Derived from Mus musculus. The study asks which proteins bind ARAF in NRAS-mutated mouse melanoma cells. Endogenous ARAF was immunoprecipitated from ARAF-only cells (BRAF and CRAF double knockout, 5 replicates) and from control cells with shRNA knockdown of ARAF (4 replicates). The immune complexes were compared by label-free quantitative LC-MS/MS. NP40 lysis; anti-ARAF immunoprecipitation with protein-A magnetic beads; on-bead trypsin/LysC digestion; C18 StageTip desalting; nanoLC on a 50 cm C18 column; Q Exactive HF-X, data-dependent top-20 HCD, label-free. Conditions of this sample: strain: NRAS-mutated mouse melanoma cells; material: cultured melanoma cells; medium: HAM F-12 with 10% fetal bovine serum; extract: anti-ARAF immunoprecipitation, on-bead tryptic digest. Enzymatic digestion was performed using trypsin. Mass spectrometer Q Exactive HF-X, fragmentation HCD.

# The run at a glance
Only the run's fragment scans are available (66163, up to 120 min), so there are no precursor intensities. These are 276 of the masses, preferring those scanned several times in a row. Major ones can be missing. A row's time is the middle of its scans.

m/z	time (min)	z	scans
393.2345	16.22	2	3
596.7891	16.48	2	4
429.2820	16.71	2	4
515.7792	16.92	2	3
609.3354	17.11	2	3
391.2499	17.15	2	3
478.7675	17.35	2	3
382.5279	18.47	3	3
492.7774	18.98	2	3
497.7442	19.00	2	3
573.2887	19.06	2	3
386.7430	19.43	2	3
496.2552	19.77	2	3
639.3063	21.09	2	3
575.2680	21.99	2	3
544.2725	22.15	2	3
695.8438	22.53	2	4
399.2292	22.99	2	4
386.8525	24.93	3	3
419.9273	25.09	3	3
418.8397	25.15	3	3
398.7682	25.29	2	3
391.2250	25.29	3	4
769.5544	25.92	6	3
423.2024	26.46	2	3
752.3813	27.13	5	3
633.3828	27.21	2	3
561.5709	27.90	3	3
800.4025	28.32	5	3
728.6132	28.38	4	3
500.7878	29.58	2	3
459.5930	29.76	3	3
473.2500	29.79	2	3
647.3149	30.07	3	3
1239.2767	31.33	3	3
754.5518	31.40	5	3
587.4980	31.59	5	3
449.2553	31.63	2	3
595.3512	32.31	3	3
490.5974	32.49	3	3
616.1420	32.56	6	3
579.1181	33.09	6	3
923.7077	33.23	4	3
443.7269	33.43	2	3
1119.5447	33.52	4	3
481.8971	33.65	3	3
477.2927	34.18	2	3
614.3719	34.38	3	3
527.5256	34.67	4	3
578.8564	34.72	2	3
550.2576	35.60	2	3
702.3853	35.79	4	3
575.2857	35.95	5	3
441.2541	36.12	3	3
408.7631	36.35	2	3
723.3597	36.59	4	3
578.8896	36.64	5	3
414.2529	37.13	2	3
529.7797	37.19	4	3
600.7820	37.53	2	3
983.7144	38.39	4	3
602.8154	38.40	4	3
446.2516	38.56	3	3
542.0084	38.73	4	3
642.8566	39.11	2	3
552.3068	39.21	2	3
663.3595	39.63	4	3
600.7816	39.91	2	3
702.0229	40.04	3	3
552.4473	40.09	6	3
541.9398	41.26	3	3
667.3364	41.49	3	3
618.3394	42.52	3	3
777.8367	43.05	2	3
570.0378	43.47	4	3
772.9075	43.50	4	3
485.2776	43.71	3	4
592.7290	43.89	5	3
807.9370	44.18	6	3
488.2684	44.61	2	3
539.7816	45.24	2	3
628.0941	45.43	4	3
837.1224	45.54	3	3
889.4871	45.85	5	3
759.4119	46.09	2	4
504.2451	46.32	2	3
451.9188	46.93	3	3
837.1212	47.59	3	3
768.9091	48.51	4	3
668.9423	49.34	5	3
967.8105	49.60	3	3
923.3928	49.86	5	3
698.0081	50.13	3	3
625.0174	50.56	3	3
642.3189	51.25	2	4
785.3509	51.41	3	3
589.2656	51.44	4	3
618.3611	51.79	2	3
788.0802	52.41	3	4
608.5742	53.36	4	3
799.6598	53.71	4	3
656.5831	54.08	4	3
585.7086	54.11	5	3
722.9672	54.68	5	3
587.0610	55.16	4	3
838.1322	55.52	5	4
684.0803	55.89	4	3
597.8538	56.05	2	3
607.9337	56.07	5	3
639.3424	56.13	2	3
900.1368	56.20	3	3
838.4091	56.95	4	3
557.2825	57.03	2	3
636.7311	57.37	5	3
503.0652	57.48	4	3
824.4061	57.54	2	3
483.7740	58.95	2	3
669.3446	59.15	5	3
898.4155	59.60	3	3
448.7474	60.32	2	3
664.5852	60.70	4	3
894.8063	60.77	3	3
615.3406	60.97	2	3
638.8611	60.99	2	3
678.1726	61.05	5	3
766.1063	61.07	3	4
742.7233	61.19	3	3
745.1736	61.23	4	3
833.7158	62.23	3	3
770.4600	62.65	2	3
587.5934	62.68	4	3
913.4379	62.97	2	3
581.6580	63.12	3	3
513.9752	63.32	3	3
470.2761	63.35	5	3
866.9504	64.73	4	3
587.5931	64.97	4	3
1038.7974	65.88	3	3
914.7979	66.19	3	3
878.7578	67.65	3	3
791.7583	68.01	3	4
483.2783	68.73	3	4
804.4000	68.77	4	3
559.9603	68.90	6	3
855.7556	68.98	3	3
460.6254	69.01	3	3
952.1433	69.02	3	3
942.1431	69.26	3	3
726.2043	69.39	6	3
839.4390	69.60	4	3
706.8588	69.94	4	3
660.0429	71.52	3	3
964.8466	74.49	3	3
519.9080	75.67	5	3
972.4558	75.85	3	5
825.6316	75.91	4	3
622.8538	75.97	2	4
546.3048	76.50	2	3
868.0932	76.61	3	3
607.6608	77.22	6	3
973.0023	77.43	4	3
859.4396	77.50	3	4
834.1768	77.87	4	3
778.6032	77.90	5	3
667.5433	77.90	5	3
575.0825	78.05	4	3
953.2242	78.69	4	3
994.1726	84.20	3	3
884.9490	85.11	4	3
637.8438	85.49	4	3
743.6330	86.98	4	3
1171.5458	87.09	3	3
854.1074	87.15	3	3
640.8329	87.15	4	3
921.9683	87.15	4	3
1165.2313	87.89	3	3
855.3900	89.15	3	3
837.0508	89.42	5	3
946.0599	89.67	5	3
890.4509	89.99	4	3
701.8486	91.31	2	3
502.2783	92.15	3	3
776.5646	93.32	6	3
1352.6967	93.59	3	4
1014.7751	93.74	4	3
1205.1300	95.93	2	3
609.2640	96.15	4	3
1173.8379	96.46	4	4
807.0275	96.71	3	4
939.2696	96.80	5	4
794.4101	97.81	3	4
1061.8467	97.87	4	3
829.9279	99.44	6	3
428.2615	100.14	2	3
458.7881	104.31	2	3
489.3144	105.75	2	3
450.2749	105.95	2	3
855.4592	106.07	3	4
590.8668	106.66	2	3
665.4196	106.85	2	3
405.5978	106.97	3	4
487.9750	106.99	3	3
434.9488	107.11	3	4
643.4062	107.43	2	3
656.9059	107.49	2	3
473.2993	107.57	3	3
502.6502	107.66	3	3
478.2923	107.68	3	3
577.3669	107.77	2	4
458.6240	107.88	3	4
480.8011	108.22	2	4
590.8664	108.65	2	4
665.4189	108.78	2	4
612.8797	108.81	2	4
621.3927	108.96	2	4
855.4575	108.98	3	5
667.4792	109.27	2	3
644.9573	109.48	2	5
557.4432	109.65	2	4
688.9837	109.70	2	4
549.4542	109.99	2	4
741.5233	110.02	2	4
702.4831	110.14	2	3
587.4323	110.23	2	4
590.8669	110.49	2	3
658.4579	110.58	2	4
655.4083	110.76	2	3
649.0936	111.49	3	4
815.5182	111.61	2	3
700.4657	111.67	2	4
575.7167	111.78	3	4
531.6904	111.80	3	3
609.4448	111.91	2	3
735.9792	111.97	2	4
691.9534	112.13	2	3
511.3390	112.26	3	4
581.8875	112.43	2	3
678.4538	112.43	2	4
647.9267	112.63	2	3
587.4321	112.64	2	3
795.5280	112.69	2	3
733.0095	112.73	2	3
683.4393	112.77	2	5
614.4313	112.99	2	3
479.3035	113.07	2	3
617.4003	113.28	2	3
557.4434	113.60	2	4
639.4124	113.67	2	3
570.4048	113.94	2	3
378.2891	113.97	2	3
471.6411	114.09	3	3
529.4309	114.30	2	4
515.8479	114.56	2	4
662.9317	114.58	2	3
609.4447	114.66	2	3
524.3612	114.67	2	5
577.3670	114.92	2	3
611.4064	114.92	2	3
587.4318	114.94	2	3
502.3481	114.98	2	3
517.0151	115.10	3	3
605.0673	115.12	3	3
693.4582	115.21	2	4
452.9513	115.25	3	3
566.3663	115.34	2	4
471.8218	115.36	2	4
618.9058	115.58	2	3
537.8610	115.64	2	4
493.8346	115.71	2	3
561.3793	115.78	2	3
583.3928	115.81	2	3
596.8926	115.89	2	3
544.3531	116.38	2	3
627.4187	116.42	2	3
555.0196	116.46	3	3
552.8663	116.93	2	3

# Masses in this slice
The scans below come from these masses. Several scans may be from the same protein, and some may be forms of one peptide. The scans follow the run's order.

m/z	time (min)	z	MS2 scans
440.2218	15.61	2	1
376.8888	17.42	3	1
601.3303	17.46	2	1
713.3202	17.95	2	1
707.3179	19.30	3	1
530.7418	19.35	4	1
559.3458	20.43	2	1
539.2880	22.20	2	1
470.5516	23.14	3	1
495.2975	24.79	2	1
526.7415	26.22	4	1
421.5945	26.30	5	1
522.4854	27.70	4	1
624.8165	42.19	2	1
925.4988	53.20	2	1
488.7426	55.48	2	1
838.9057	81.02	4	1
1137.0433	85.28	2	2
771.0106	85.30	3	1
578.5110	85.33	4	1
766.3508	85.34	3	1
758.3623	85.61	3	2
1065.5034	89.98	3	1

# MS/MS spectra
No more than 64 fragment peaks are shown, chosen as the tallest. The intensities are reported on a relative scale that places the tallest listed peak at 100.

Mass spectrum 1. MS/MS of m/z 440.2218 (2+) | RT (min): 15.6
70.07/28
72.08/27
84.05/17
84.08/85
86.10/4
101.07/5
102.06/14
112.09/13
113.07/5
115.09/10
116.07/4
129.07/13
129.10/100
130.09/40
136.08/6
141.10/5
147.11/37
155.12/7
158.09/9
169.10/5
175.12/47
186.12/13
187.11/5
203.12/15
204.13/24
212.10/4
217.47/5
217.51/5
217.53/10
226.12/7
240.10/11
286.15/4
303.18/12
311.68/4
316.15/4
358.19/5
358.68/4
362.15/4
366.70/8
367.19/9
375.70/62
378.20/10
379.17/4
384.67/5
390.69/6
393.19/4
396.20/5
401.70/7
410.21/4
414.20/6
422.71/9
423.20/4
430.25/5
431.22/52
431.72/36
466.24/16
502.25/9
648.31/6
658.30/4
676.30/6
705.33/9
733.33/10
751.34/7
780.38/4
Likeliest peptide: VMRDSSGK (confidence 0.95)
Source protein: Polyadenylate-binding protein (Pabpc4, A3KFU5)
Assigned peaks: 72.08 (imm(V)), 84.08 (imm(K-NH3)), 112.09 (imm(R-NH3)), 129.10 (y1-H2O), 130.09 (y1-NH3), 147.11 (y1), 186.12 (y2-H2O), 187.11 (y2-NH3), 203.12 (a2), 204.13 (y2), 378.20 (y4), 390.69 (y7^2), 431.22 (precursor-H2O^2), 502.25 (b4), 658.30 (b6-H2O), 676.30 (b6), 733.33 (b7)

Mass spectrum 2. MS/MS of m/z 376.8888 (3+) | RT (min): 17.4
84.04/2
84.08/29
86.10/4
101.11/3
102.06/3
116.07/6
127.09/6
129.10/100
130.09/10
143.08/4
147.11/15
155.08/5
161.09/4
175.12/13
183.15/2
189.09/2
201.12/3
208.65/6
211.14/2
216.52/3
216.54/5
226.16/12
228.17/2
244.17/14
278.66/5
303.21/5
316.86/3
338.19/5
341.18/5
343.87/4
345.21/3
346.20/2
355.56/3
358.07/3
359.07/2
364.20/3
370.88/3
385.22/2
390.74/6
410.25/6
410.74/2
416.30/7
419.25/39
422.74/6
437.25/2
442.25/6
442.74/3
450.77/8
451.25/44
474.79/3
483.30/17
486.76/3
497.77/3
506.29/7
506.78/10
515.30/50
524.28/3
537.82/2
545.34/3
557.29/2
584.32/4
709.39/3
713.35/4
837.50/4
Likeliest peptide: VERQAELKR (confidence 0.99)
Source protein: Polyadenylate-binding protein (Pabpc4, A3KFU5)
Assigned peaks: 84.04 (imm(E-H2O)), 84.08 (imm(K-NH3)), 86.10 (imm(L/I)), 101.11 (imm(K)), 102.06 (imm(E)), 175.12 (y1), 201.12 (a2), 208.65 (y3^2), 303.21 (y2), 343.87 (y8^3), 370.88 (precursor-H2O^3), 385.22 (b3), 416.30 (y3), 450.77 (y7^2), 506.29 (y8-H2O^2), 506.78 (y8-NH3^2), 515.30 (y8^2), 545.34 (y4), 713.35 (b6)

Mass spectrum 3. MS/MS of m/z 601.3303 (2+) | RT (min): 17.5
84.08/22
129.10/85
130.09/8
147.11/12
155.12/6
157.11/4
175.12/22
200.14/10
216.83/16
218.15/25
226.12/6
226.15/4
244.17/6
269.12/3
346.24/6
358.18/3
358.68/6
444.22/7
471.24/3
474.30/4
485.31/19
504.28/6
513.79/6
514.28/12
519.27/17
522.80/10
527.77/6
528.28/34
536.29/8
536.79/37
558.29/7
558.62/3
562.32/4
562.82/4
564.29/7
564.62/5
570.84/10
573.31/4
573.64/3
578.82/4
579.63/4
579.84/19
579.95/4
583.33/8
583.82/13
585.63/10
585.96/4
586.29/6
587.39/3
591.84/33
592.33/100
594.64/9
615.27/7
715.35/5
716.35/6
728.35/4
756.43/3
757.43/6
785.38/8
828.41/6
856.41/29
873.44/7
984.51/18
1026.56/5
Likeliest peptide: EREAELGAKAK (confidence 0.95)
Source protein: Polyadenylate-binding protein (Pabpc4, A3KFU5)
Assigned peaks: 84.08 (imm(K-NH3)), 129.10 (y1-H2O), 130.09 (y1-NH3), 147.11 (y1), 200.14 (y2-H2O), 218.15 (y2), 269.12 (b2-NH3), 346.24 (y3), 474.30 (y5), 519.27 (b10-H2O^2), 528.28 (b10^2), 587.39 (y6), 592.33 (precursor-H2O^2), 615.27 (b5), 728.35 (b6), 785.38 (b7), 856.41 (b8), 984.51 (b9)

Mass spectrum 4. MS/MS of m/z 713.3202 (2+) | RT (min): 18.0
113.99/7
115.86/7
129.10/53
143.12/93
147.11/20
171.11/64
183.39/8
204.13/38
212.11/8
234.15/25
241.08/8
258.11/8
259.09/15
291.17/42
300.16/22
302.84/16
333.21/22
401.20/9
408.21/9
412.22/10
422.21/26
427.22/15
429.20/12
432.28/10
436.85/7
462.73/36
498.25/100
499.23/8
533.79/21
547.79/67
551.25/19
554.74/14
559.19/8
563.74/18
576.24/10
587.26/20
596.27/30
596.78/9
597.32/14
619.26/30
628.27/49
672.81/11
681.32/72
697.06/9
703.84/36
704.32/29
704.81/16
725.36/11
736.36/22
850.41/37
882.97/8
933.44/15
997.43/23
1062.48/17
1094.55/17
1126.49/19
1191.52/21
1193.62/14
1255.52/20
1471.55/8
Likeliest peptide: AVEEM[Oxidation]NGKEMSGK (confidence 0.99)
Source protein: Polyadenylate-binding protein (Pabpc4, A3KFU5)
Assigned peaks: 129.10 (y1-H2O), 143.12 (a2), 147.11 (y1), 171.11 (b2), 204.13 (y2), 259.09 (internal EE), 291.17 (y3), 300.16 (b3), 401.20 (a4), 422.21 (y4), 429.20 (b4), 499.23 (y9^2), 551.25 (y5), 554.74 (y10-H2O^2), 563.74 (y10^2), 596.27 (y11-CH4SO^2), 619.26 (y11-H2O^2), 628.27 (y11^2), 681.32 (precursor-CH4SO^2), 704.81 (precursor-NH3^2), 736.36 (y7), 850.41 (y8), 933.44 (y9-CH4SO), 1062.48 (y10-CH4SO), 1126.49 (y10), 1255.52 (y11)

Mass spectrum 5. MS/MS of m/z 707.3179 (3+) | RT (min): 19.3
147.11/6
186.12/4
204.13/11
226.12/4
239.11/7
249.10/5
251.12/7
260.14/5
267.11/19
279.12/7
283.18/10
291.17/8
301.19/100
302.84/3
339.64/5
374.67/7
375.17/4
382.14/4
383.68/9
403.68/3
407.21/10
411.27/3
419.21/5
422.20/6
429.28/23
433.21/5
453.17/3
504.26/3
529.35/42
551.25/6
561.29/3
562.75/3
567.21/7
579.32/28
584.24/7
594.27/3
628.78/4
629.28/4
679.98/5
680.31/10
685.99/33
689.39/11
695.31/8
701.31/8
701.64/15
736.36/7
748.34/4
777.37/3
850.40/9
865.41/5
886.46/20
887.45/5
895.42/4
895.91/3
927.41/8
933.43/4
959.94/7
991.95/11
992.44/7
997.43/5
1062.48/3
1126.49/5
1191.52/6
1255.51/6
Relative to scan 4, this peptide measures about 694.31 Da heavier. Shared peaks include scan 4's y2, y3, y4, y5, y7, y8, y10 and y11. Moved by the same mass: scan 4's b2 to 865.41 (b8 here).
Likeliest peptide: HEDANKAVEEM[Oxidation]NGKEMSGK (confidence 0.99)
Source protein: Polyadenylate-binding protein (Pabpc4, A3KFU5)
Assigned peaks: 147.11 (y1), 186.12 (y2-H2O), 204.13 (y2), 239.11 (a2), 249.10 (b2-H2O), 267.11 (b2), 291.17 (y3), 339.64 (b6-NH3^2), 374.67 (b7-H2O^2), 375.17 (b7-NH3^2), 382.14 (b3), 383.68 (b7^2), 422.20 (y4), 433.21 (b8^2), 453.17 (b4), 551.25 (y5), 567.21 (b5), 685.99 (precursor-CH4SO^3), 695.31 (b6), 701.31 (precursor-H2O^3), 701.64 (precursor-NH3^3), 736.36 (y7), 748.34 (b7-H2O), 777.37 (y14^2), 850.40 (y8), 865.41 (b8), 895.42 (y17-CH4SO^2), 927.41 (y17^2), 959.94 (y18-CH4SO^2), 991.95 (y18^2), 997.43 (y9), 1126.49 (y10), 1191.52 (y11-CH4SO), 1255.51 (y11)

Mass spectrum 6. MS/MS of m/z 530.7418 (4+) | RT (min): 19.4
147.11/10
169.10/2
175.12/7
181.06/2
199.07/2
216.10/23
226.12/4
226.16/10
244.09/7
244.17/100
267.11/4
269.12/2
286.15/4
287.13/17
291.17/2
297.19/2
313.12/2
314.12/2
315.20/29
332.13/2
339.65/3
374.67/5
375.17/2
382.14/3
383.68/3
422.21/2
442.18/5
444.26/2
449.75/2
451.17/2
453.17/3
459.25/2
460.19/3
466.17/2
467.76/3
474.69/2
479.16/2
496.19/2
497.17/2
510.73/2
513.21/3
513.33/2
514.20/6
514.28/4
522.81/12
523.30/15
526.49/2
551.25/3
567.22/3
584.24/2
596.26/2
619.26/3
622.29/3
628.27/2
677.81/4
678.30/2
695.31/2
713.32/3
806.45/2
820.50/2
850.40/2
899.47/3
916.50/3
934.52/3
The same neutral mass as scan 5, at another charge and at about the same time. The peaks in common include that scan's b4, b5, b6, b7^2, y1, y3, y4 and y5.
Likeliest peptide: HEDANKAVEEM[Oxidation]NGKEMSGK (confidence 0.99)
Source protein: Polyadenylate-binding protein (Pabpc4, A3KFU5)
Assigned peaks: 147.11 (y1), 267.11 (b2), 291.17 (y3), 339.65 (b6-NH3^2), 374.67 (b7-H2O^2), 375.17 (b10^3), 382.14 (b3), 383.68 (b7^2), 422.21 (y4), 453.17 (b4), 526.49 (precursor-NH3^4), 551.25 (y5), 567.22 (b5), 619.26 (y11-H2O^2), 628.27 (y11^2), 677.81 (y12^2), 695.31 (b6), 713.32 (y13^2)

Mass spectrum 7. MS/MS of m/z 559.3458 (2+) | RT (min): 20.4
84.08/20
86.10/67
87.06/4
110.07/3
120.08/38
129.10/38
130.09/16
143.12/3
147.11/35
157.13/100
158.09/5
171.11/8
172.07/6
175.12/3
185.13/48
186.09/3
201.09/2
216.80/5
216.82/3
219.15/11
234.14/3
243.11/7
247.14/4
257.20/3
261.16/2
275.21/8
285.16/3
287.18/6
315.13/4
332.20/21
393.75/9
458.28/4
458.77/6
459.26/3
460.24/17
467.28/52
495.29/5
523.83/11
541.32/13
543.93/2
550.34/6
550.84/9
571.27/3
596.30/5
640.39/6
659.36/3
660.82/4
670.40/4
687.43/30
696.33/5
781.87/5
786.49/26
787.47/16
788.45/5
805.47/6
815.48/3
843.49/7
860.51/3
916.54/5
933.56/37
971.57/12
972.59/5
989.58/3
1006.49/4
Likeliest peptide: AIFVGRAQKK (confidence 0.99)
Source protein: Polyadenylate-binding protein (Pabpc4, A3KFU5)
Assigned peaks: 84.08 (imm(K-NH3)), 86.10 (imm(L/I)), 120.08 (imm(F)), 129.10 (y1-H2O), 130.09 (y1-NH3), 147.11 (y1), 157.13 (a2), 185.13 (b2), 219.15 (internal FV-CO), 247.14 (internal FV), 257.20 (y2-H2O), 261.16 (internal IF), 275.21 (y2), 332.20 (b3), 393.75 (y7^2), 458.77 (y8-NH3^2), 467.28 (y8^2), 523.83 (y9^2), 550.34 (precursor-H2O^2), 550.84 (precursor-NH3^2), 670.40 (y6-NH3), 687.43 (y6), 786.49 (y7), 843.49 (b8), 916.54 (y8-NH3), 933.56 (y8), 971.57 (b9)

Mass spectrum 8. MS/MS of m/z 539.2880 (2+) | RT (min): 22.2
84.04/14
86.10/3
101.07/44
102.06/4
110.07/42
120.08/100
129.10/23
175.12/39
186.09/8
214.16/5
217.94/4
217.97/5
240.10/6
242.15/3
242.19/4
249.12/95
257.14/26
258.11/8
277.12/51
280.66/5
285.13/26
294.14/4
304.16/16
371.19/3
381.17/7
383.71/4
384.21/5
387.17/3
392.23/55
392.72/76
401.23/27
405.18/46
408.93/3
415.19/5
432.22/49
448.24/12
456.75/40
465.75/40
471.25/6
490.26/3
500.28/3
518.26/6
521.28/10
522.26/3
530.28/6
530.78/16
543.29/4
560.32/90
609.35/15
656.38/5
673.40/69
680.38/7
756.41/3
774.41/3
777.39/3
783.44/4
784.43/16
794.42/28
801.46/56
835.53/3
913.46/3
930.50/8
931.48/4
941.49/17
Likeliest peptide: FEQLKQER (confidence 0.99)
Source protein: Polyadenylate-binding protein (Pabpc4, A3KFU5)
Assigned peaks: 84.04 (imm(E-H2O)), 86.10 (imm(L/I)), 101.07 (imm(Q)), 102.06 (imm(E)), 120.08 (imm(F)), 175.12 (y1), 214.16 (internal QL-CO), 240.10 (internal EQ-H2O), 242.15 (internal QL), 242.19 (internal LK), 249.12 (a2), 258.11 (internal EQ), 277.12 (b2), 280.66 (y4^2), 304.16 (y2), 371.19 (internal EQL), 387.17 (b3-H2O), 392.23 (y6-H2O^2), 392.72 (y6-NH3^2), 401.23 (y6^2), 405.18 (b3), 415.19 (y3-NH3), 432.22 (y3), 456.75 (y7-H2O^2), 465.75 (y7^2), 490.26 (a4), 518.26 (b4), 530.28 (precursor-H2O^2), 530.78 (precursor-NH3^2), 543.29 (y4-NH3), 560.32 (y4), 673.40 (y5), 756.41 (b6-H2O), 774.41 (b6), 784.43 (y6-NH3), 801.46 (y6), 913.46 (y7-NH3), 930.50 (y7)

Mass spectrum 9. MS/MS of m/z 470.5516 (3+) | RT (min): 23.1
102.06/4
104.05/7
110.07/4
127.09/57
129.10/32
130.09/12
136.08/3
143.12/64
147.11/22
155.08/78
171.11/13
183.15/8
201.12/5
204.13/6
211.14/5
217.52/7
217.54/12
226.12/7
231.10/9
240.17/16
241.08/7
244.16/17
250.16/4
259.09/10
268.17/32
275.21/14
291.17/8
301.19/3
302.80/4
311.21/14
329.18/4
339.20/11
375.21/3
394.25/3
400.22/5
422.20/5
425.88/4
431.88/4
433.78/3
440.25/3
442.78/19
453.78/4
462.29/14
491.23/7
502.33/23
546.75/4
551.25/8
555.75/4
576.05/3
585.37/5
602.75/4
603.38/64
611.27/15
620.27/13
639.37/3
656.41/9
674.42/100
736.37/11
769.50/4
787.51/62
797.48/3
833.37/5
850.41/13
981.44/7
Against scan 4, this peptide measures about 15.99 Da lighter. Recurring here: that scan's b2, y1, y2, y3, y4, y5, y7 and y8. Moved by the same mass, divided by the ion's charge: scan 4's y9^2 to 491.23, y10^2 to 555.75, y11^2 to 620.27.
Likeliest peptide: AVEEMNGKEMSGK (confidence 0.99)
Source protein: Polyadenylate-binding protein (Pabpc4, A3KFU5)
Assigned peaks: 102.06 (imm(E)), 104.05 (imm(M)), 129.10 (y1-H2O), 130.09 (y1-NH3), 143.12 (a2), 147.11 (y1), 171.11 (b2), 204.13 (y2), 291.17 (y3), 422.20 (y4), 491.23 (y9^2), 546.75 (y10-H2O^2), 551.25 (y5), 555.75 (y10^2), 611.27 (y11-H2O^2), 620.27 (y11^2), 736.37 (y7), 833.37 (y8-NH3), 850.41 (y8), 981.44 (y9)
Further peaks fit a co-eluting peptide: GPLATGGIKK (2+), giving 155.08 (b2), 268.17 (b3), 275.21 (y2), 339.20 (b4), 440.25 (b5), 502.33 (y5), 603.38 (y6), 674.42 (y7), 787.51 (y8)

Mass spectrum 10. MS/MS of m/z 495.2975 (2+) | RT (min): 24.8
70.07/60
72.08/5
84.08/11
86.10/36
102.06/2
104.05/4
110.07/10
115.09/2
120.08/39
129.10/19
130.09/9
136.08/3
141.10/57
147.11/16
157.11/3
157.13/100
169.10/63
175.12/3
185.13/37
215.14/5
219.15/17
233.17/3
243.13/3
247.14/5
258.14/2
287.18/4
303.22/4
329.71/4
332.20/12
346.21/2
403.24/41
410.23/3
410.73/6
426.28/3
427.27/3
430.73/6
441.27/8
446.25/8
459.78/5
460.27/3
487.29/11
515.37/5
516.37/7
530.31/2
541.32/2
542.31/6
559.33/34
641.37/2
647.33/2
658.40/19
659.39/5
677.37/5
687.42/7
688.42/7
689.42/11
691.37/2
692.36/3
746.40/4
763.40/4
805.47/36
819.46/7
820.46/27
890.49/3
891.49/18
Relative to scan 7, the neutral mass is about 128.10 Da lighter. The peaks in common include scan 7's b2, b3 and y1. Moved by the same mass, divided by the ion's charge: scan 7's y6 to 559.33 (y5 here), y7 to 658.40 (y6 here), y7^2 to 329.71 (y6^2 here), y8 to 805.47 (y7 here), y8^2 to 403.24 (y7^2 here).
Likeliest peptide: AIFVGRAQK (confidence 0.99)
Source protein: Polyadenylate-binding protein (Pabpc4, A3KFU5)
Assigned peaks: 72.08 (imm(V)), 84.08 (imm(K-NH3)), 86.10 (imm(L/I)), 120.08 (imm(F)), 129.10 (y1-H2O), 130.09 (y1-NH3), 147.11 (y1), 157.13 (a2), 185.13 (b2), 219.15 (internal FV-CO), 247.14 (internal FV), 258.14 (y2-NH3), 329.71 (y6^2), 332.20 (b3), 346.21 (y3), 403.24 (y7^2), 459.78 (y8^2), 460.27 (internal FVGR), 542.31 (y5-NH3), 559.33 (y5), 641.37 (y6-NH3), 658.40 (y6), 805.47 (y7)

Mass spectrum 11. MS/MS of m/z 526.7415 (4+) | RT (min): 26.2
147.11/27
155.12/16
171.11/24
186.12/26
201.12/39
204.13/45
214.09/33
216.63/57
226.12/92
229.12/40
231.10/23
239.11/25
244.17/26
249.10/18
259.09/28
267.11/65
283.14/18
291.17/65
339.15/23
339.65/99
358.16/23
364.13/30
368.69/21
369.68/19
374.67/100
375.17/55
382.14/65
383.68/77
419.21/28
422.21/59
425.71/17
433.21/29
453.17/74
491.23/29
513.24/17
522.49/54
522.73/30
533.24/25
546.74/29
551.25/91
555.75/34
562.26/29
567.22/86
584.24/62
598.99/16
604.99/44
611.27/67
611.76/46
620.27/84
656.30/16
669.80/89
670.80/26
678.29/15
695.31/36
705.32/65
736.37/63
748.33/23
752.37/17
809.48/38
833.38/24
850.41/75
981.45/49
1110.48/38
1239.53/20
Compared with scan 5, this peptide measures about 15.99 Da lighter. Shared peaks include that scan's b8^2, y1, y2, y3, y4, y5, y7 and y8. Moved by the same mass: scan 5's y9 to 981.45, y10 to 1110.48, y11 to 1239.53.
Likeliest peptide: HEDANKAVEEMNGKEMSGK (confidence 0.99)
Source protein: Polyadenylate-binding protein (Pabpc4, A3KFU5)
Assigned peaks: 147.11 (y1), 171.11 (internal AV), 186.12 (y2-H2O), 201.12 (internal VE-CO), 204.13 (y2), 229.12 (internal VE), 231.10 (internal EE-CO), 239.11 (a2), 249.10 (b2-H2O), 259.09 (internal EE), 267.11 (b2), 291.17 (y3), 339.15 (b6-H2O^2), 339.65 (b6-NH3^2), 358.16 (internal VEE), 364.13 (b3-H2O), 368.69 (y7^2), 374.67 (b7-H2O^2), 375.17 (b10^3), 382.14 (b3), 383.68 (b7^2), 422.21 (y4), 425.71 (y8^2), 433.21 (b8^2), 453.17 (b4), 491.23 (y9^2), 513.24 (y14^3), 522.49 (precursor-NH3^4), 533.24 (y5-H2O), 546.74 (y10-H2O^2), 551.25 (y5), 555.75 (y10^2), 562.26 (b10^2), 567.22 (b5), 611.27 (y11-H2O^2), 611.76 (y11-NH3^2), 620.27 (y11^2), 656.30 (y18^3), 669.80 (y12^2), 678.29 (b6-NH3), 695.31 (b6), 705.32 (y13^2), 736.37 (y7), 748.33 (b7-H2O), 833.38 (y8-NH3), 850.41 (y8), 981.45 (y9), 1110.48 (y10), 1239.53 (y11)

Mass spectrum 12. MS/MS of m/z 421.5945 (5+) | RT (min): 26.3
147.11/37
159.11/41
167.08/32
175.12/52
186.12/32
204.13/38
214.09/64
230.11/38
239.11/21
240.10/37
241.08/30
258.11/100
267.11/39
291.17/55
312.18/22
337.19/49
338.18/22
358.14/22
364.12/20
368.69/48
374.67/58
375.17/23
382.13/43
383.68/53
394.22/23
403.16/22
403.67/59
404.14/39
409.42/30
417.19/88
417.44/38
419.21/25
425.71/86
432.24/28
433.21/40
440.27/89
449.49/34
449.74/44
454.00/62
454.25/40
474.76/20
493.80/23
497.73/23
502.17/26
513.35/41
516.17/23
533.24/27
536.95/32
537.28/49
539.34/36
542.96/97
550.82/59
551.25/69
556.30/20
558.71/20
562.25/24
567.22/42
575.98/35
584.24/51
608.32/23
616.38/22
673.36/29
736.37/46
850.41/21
Same neutral mass as scan 11, in a different charge state and at about the same time. The peaks in common include scan 11's y1, y2, y3, y5, y7, y7^2, y8 and y8^2.
Likeliest peptide: HEDANKAVEEMNGKEMSGK (confidence 0.99)
Source protein: Polyadenylate-binding protein (Pabpc4, A3KFU5)
Assigned peaks: 147.11 (y1), 186.12 (y2-H2O), 204.13 (y2), 239.11 (a2), 267.11 (b2), 291.17 (y3), 364.12 (b3-H2O), 368.69 (y7^2), 374.67 (b7-H2O^2), 375.17 (b10^3), 382.13 (b3), 383.68 (b7^2), 417.19 (y8-NH3^2), 425.71 (y8^2), 433.21 (b8^2), 497.73 (b9^2), 533.24 (y5-H2O), 551.25 (y5), 562.25 (b10^2), 567.22 (b5), 736.37 (y7), 850.41 (y8)

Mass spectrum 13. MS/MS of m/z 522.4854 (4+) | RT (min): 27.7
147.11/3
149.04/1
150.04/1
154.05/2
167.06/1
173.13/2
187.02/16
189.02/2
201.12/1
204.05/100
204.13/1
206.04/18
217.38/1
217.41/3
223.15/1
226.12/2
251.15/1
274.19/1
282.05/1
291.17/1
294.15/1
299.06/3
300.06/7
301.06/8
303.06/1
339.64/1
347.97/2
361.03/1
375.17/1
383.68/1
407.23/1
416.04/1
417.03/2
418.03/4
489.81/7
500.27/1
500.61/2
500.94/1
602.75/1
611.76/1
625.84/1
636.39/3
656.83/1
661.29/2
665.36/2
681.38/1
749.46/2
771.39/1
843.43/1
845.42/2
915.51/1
Likeliest peptide: HEDANKAVEEMN[Ammonia-loss]GKEMSGK (confidence 0.30)
Source protein: Polyadenylate-binding protein (Pabpc4, A3KFU5), if the peptide is right
Assigned peaks: 147.11 (y1), 204.13 (y2), 291.17 (y3), 339.64 (b6-NH3^2), 375.17 (b10^3), 383.68 (b7^2), 602.75 (y11-H2O^2), 611.76 (y11^2), 661.29 (y12^2)

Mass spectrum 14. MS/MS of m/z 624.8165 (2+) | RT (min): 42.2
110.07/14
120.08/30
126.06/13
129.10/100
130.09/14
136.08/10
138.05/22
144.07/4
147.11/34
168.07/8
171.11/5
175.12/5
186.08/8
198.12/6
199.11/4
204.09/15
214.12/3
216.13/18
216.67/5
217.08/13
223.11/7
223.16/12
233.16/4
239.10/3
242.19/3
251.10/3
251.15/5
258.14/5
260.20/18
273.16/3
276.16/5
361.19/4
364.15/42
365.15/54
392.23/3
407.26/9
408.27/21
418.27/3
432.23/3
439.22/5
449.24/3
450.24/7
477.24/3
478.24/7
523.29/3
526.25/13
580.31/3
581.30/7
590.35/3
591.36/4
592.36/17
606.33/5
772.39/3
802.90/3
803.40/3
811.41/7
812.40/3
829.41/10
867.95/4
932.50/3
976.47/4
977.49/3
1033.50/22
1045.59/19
Likeliest peptide: SKGFGFVSYEK (confidence 0.99)
Source protein: Polyadenylate-binding protein (Pabpc4, A3KFU5)
Assigned peaks: 120.08 (imm(F)), 129.10 (y1-H2O), 130.09 (y1-NH3), 136.08 (imm(Y)), 147.11 (y1), 198.12 (b2-H2O), 199.11 (b2-NH3), 216.13 (b2), 258.14 (y2-H2O), 273.16 (b3), 276.16 (y2), 439.22 (y3), 478.24 (b9-H2O^2), 526.25 (y4), 581.30 (y10^2), 772.39 (y6), 829.41 (y7), 976.47 (y8), 1033.50 (y9)

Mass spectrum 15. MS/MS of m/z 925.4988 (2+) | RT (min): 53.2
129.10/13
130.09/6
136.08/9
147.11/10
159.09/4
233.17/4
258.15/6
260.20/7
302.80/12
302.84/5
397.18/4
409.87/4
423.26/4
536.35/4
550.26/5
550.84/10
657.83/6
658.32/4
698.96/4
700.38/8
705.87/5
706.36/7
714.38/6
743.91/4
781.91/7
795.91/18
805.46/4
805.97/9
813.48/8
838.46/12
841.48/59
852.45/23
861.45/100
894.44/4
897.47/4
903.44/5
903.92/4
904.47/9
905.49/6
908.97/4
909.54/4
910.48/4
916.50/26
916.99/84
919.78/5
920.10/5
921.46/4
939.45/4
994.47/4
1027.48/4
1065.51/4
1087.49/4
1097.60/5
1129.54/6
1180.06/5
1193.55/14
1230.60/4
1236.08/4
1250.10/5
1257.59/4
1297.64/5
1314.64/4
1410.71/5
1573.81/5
Likeliest peptide: [Gln->pyro-Glu]-QERISRYQGVNLYIK (confidence 0.99)
Source protein: Polyadenylate-binding protein (Pabpc4, A3KFU5)
Assigned peaks: 129.10 (y1-H2O), 130.09 (y1-NH3), 136.08 (imm(Y)), 147.11 (y1), 260.20 (y2), 397.18 (b3), 423.26 (y3), 536.35 (y4), 657.83 (b11^2), 705.87 (b12-NH3^2), 714.38 (b12^2), 795.91 (b13^2), 805.46 (y13^2), 852.45 (b14^2), 916.50 (precursor-H2O^2), 916.99 (precursor-NH3^2), 1097.60 (y9), 1297.64 (b11-NH3), 1410.71 (b12-NH3)

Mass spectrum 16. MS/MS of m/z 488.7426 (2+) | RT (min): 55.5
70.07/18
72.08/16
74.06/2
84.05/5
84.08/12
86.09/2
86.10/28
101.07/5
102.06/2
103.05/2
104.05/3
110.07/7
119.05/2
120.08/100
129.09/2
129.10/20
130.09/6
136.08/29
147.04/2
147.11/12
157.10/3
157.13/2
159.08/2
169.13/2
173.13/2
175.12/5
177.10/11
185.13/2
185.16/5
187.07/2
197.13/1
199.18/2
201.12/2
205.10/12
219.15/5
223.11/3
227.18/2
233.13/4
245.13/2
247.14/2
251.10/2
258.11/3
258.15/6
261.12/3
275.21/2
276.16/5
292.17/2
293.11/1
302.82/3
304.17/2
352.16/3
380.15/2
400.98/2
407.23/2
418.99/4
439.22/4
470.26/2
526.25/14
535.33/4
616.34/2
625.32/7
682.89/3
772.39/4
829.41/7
Relative to scan 14, this peptide measures about 272.15 Da lighter. Recurring here: that scan's y1, y2, y3, y4, y6 and y7.
Likeliest peptide: FGFVSYEK (confidence 0.99)
Source protein: Polyadenylate-binding protein (Pabpc4, A3KFU5)
Assigned peaks: 72.08 (imm(V)), 84.05 (imm(E-H2O)), 84.08 (imm(K-NH3)), 102.06 (imm(E)), 120.08 (imm(F)), 129.10 (y1-H2O), 130.09 (y1-NH3), 136.08 (imm(Y)), 147.11 (y1), 177.10 (a2), 205.10 (b2), 219.15 (internal FV-CO), 223.11 (internal SY-CO), 247.14 (internal FV), 251.10 (internal SY), 258.15 (y2-H2O), 276.16 (y2), 293.11 (internal YE), 304.17 (internal GFV), 352.16 (b3), 380.15 (internal SYE), 439.22 (y3), 526.25 (y4), 625.32 (y5), 772.39 (y6), 829.41 (y7)

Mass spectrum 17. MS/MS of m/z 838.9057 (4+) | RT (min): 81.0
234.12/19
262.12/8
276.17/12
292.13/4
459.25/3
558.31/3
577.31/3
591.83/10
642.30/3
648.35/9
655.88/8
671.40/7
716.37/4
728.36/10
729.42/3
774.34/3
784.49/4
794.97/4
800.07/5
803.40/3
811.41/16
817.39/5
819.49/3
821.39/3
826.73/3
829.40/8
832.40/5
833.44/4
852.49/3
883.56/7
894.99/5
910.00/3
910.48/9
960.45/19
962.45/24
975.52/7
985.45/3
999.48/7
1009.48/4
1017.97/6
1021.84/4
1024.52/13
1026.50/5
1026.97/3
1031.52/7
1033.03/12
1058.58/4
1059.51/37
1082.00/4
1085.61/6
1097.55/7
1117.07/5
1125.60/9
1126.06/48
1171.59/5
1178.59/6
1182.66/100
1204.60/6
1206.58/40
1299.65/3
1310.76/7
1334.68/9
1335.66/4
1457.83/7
Likeliest peptide: RSLGYAYVNFQQPADAERALDTMNFDVMK with an M+2 precursor (confidence 0.90)
Source protein: Polyadenylate-binding protein (Pabpc4, A3KFU5)
Assigned peaks: 292.13 (internal GYA), 577.31 (b5), 648.35 (b6), 811.41 (b7), 910.48 (b8), 962.45 (y17^2), 985.45 (y8), 1017.97 (y18-NH3^2), 1024.52 (b9), 1082.00 (y19-NH3^2), 1117.07 (b20-H2O^2), 1126.06 (b20^2), 1171.59 (b10), 1299.65 (b11)

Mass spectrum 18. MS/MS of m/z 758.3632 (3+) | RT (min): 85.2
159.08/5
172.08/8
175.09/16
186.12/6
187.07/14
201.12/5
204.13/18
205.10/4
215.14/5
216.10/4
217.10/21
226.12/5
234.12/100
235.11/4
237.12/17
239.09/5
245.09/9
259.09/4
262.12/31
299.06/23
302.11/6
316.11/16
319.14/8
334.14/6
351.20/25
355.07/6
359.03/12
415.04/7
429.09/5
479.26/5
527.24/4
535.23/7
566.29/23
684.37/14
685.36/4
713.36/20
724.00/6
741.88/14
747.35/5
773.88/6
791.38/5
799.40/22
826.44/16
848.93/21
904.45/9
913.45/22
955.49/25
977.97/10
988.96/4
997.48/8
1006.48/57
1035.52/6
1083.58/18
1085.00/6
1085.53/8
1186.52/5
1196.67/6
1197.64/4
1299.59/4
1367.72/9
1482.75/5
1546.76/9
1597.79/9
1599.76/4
Likeliest peptide: NFGEEVDDGNLKELFSQFGK (confidence 0.99)
Source protein: Polyadenylate-binding protein (Pabpc4, A3KFU5)
Assigned peaks: 159.08 (internal GE-CO), 186.12 (y2-H2O), 187.07 (internal GE), 204.13 (y2), 205.10 (internal FG), 216.10 (internal SQ), 217.10 (internal FS-H2O), 234.12 (a2), 235.11 (internal FS), 245.09 (b2-NH3), 259.09 (internal EE), 262.12 (b2), 302.11 (b3-NH3), 316.11 (internal GEE), 319.14 (b3), 334.14 (internal FGE), 351.20 (y3), 479.26 (y4), 566.29 (y5), 684.37 (y12^2), 713.36 (y6), 741.88 (y13^2), 799.40 (y14^2), 826.44 (y7), 848.93 (y15^2), 913.45 (y16^2), 955.49 (y8), 977.97 (y17^2), 997.48 (y18-H2O^2), 1006.48 (y18^2), 1083.58 (y9), 1196.67 (y10), 1367.72 (y12), 1482.75 (y13), 1597.79 (y14)

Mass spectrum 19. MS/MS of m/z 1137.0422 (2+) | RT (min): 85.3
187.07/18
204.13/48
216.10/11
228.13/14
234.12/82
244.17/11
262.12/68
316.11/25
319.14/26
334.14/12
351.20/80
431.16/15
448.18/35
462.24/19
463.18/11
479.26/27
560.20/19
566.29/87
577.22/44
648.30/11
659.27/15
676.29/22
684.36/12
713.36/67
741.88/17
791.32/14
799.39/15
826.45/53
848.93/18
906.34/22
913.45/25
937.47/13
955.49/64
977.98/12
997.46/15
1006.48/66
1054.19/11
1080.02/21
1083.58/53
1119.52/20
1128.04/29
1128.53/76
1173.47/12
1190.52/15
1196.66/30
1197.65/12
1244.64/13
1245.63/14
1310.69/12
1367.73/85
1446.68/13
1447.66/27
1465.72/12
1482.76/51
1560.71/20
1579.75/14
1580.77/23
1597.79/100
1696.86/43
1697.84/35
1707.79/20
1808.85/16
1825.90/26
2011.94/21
Same neutral mass as scan 18, in a different charge state and at about the same time. Shared peaks include scan 18's y13, y13^2, y14, y14^2, y15^2, y16^2, y17^2 and y18^2.
Likeliest peptide: NFGEEVDDGNLKELFSQFGK (confidence 0.99)
Source protein: Polyadenylate-binding protein (Pabpc4, A3KFU5)
Assigned peaks: 187.07 (internal GE), 204.13 (y2), 216.10 (internal SQ), 228.13 (internal NL), 234.12 (a2), 262.12 (b2), 316.11 (internal GEE), 319.14 (b3), 334.14 (internal FGE), 351.20 (y3), 431.16 (b4-NH3), 448.18 (b4), 462.24 (y4-NH3), 463.18 (internal FGEE), 479.26 (y4), 560.20 (b5-NH3), 566.29 (y5), 577.22 (b5), 648.30 (a6), 659.27 (b6-NH3), 676.29 (b6), 684.36 (y12^2), 713.36 (y6), 741.88 (y13^2), 791.32 (b7), 799.39 (y14^2), 826.45 (y7), 848.93 (y15^2), 906.34 (b8), 913.45 (y16^2), 937.47 (y8-H2O), 955.49 (y8), 977.98 (y17^2), 1006.48 (y18^2), 1080.02 (y19^2), 1083.58 (y9), 1128.04 (precursor-H2O^2), 1128.53 (precursor-NH3^2), 1173.47 (b11-NH3), 1196.66 (y10), 1367.73 (y12), 1465.72 (y13-NH3), 1482.76 (y13), 1560.71 (b14), 1597.79 (y14), 1696.86 (y15), 1707.79 (b15), 1825.90 (y16), 2011.94 (y18)

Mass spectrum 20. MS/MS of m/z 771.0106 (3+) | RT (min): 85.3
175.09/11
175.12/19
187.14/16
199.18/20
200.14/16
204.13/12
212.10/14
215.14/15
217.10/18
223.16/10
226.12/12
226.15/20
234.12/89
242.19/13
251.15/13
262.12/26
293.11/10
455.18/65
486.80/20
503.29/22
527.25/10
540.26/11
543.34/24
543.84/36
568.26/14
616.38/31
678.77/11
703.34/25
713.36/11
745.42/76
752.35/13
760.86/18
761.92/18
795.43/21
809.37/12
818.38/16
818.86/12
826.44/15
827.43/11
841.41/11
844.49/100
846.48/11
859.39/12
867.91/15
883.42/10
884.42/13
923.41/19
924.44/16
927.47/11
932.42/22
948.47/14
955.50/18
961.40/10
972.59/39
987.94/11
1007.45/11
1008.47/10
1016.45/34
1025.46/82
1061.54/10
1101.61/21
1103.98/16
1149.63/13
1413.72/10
Likeliest peptide: NFGEEVDDGNLKELFSQFGK + a calcium ion in place of two protons (+37.947 Da) (site open) (confidence 0.40)
Source protein: Polyadenylate-binding protein (Pabpc4, A3KFU5), if the peptide is right
Assigned peaks: 204.13 (y2), 234.12 (a2), 262.12 (b2), 678.77 (b12^2), 713.36 (y6), 752.35 (y13-NH3^2), 760.86 (y13^2), 809.37 (y14-H2O^2), 818.38 (y14^2), 826.44 (y7), 859.39 (y15-NH3^2), 867.91 (y15^2), 923.41 (y16-H2O^2), 932.42 (y16^2), 955.50 (y8), 987.94 (y17-H2O^2), 1016.45 (y18-H2O^2), 1025.46 (y18^2)

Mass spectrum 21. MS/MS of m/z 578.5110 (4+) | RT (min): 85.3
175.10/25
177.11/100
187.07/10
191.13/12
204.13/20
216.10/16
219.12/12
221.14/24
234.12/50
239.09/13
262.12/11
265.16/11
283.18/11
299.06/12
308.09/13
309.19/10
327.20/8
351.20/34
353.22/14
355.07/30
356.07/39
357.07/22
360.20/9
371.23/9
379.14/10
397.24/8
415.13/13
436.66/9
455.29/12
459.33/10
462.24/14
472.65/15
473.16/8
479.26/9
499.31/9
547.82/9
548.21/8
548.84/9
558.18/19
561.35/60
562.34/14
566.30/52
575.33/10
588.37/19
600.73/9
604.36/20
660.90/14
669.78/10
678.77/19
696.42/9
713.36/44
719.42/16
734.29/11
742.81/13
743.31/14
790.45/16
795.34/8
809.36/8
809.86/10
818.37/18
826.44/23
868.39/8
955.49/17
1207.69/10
Likeliest peptide: NFGEEVDDGNLKELFSQFGK plus a calcium ion in place of two protons (+37.947 Da), site not determined (confidence 0.40)
Source protein: Polyadenylate-binding protein (Pabpc4, A3KFU5), if the peptide is right
Assigned peaks: 204.13 (y2), 234.12 (a2), 262.12 (b2), 351.20 (y3), 353.22 (internal LKE-H2O), 371.23 (internal LKE), 462.24 (y4-NH3), 479.26 (y4), 566.30 (y5), 669.78 (b12-H2O^2), 678.77 (b12^2), 713.36 (y6), 734.29 (b13-H2O^2), 826.44 (y7), 955.49 (y8)

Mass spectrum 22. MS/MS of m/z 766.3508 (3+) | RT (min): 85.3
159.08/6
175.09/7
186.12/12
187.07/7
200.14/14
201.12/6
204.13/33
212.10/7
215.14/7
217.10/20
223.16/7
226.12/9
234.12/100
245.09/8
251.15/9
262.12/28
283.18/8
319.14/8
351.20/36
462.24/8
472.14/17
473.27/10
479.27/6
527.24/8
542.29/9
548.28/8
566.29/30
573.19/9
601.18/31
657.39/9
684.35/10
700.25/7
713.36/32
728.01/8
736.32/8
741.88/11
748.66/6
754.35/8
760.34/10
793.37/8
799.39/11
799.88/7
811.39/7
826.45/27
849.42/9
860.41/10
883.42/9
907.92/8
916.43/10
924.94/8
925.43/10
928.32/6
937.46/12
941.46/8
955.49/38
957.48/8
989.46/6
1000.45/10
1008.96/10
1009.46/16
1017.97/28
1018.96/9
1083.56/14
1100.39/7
Compared with scan 19, this peptide measures about 23.96 Da heavier. Shared peaks include that scan's y3, y4, y5, y6, y7, y8, y13^2 and y14^2. Shifted by that mass, divided by the ion's charge: scan 19's b5 to 601.18, b6 to 700.25, y16^2 to 925.43.
Likeliest peptide: NFGEEVDDGNLKELFSQFGK with an aluminium ion in place of three protons (+23.958 Da); the site is not settled (confidence 0.90)
Source protein: Polyadenylate-binding protein (Pabpc4, A3KFU5)
Assigned peaks: 159.08 (internal GE-CO), 186.12 (y2-H2O), 187.07 (internal GE), 204.13 (y2), 234.12 (a2), 245.09 (b2-NH3), 262.12 (b2), 319.14 (b3), 351.20 (y3), 462.24 (y4-NH3), 479.27 (y4), 542.29 (y9^2), 548.28 (y5-H2O), 566.29 (y5), 573.19 (a5), 601.18 (b5), 700.25 (b6), 713.36 (y6), 741.88 (y13^2), 760.34 (precursor-H2O^3), 799.39 (y14^2), 826.45 (y7), 916.43 (y16-H2O^2), 925.43 (y16^2), 955.49 (y8), 1009.46 (y18-H2O^2)

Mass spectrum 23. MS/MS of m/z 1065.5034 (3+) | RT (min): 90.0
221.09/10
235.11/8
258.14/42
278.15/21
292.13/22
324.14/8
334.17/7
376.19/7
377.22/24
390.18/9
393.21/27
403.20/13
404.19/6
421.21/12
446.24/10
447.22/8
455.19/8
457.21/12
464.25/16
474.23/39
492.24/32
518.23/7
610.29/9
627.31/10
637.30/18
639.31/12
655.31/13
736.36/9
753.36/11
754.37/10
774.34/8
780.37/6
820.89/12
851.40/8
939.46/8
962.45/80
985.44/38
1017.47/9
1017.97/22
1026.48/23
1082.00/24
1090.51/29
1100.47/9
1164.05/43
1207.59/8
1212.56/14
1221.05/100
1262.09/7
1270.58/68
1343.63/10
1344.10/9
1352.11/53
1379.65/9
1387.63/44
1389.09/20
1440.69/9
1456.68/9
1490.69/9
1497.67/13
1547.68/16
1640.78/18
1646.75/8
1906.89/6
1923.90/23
Likeliest peptide: SLGYAYVNFQQPADAERALDTMNFDVMK (confidence 0.99)
Source protein: Polyadenylate-binding protein (Pabpc4, A3KFU5)
Assigned peaks: 221.09 (internal GY), 235.11 (internal YA), 258.14 (b3), 278.15 (y2), 292.13 (internal GYA), 334.17 (internal LGY), 377.22 (y3), 390.18 (internal NFQ), 393.21 (a4), 403.20 (b4-H2O), 404.19 (internal FQQ), 421.21 (b4), 455.19 (internal GYAY), 464.25 (a5), 474.23 (b5-H2O), 492.24 (b5), 518.23 (internal NFQQ), 627.31 (a6), 637.30 (b6-H2O), 639.31 (y5), 655.31 (b6), 736.36 (b7-H2O), 753.36 (y6), 754.37 (b7), 820.89 (y14^2), 851.40 (b8-NH3), 962.45 (y17^2), 985.44 (y8), 1017.47 (y18-H2O^2), 1017.97 (y18-NH3^2), 1026.48 (y18^2), 1082.00 (y19-NH3^2), 1090.51 (y19^2), 1100.47 (y9), 1164.05 (y20^2), 1212.56 (b22-H2O^2), 1221.05 (y21^2), 1262.09 (y22-NH3^2), 1270.58 (y22^2), 1343.63 (b24-NH3^2), 1352.11 (b24^2), 1387.63 (y24^2), 1440.69 (y12), 1497.67 (y26^2), 1640.78 (y14), 1906.89 (y17-NH3), 1923.90 (y17)

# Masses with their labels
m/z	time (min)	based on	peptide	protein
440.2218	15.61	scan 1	VMRDSSGK	Pabpc4
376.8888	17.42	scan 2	VERQAELKR	Pabpc4
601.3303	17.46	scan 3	EREAELGAKAK	Pabpc4
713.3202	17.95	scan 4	AVEEM[Oxidation]NGKEMSGK	Pabpc4
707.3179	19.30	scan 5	HEDANKAVEEM[Oxidation]NGKEMSGK	Pabpc4
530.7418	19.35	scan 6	HEDANKAVEEM[Oxidation]NGKEMSGK	Pabpc4
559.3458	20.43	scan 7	AIFVGRAQKK	Pabpc4
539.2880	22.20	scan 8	FEQLKQER	Pabpc4
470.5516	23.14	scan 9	AVEEMNGKEMSGK	Pabpc4
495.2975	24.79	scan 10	AIFVGRAQK	Pabpc4
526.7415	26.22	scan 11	HEDANKAVEEMNGKEMSGK	Pabpc4
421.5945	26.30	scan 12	HEDANKAVEEMNGKEMSGK	Pabpc4
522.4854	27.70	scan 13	HEDANKAVEEMN[Ammonia-loss]GKEMSGK (only a guess)	Pabpc4, if the peptide is right
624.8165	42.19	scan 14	SKGFGFVSYEK	Pabpc4
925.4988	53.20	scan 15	[Gln->pyro-Glu]-QERISRYQGVNLYIK	Pabpc4
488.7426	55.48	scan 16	FGFVSYEK	Pabpc4
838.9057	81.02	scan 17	RSLGYAYVNFQQPADAERALDTMNFDVMK with an M+2 precursor	Pabpc4
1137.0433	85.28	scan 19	NFGEEVDDGNLKELFSQFGK	Pabpc4
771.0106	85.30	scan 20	NFGEEVDDGNLKELFSQFGK, carrying a calcium ion in place of two protons (+37.947 Da) at an undetermined site (only a guess)	Pabpc4, if the peptide is right
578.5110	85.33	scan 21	NFGEEVDDGNLKELFSQFGK plus a calcium ion in place of two protons (+37.947 Da), site not determined (only a guess)	Pabpc4, if the peptide is right
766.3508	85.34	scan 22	NFGEEVDDGNLKELFSQFGK and an aluminium ion in place of three protons (+23.958 Da), position not fixed by the fragments	Pabpc4
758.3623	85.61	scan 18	NFGEEVDDGNLKELFSQFGK	Pabpc4
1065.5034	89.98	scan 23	SLGYAYVNFQQPADAERALDTMNFDVMK	Pabpc4

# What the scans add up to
- Scans 1, 2, 3, 4, 5, 6, 7, 8, 9, 10, 11, 12, 14, 15, 16, 17, 18, 19, 22 and 23: 14 peptides of Polyadenylate-binding protein (Pabpc4, A3KFU5). These scans cover residues 50-78, 178-188, 197-216, 222-278 and 280-299 of its 631 residues. Scans 13, 20 and 21 may belong here too.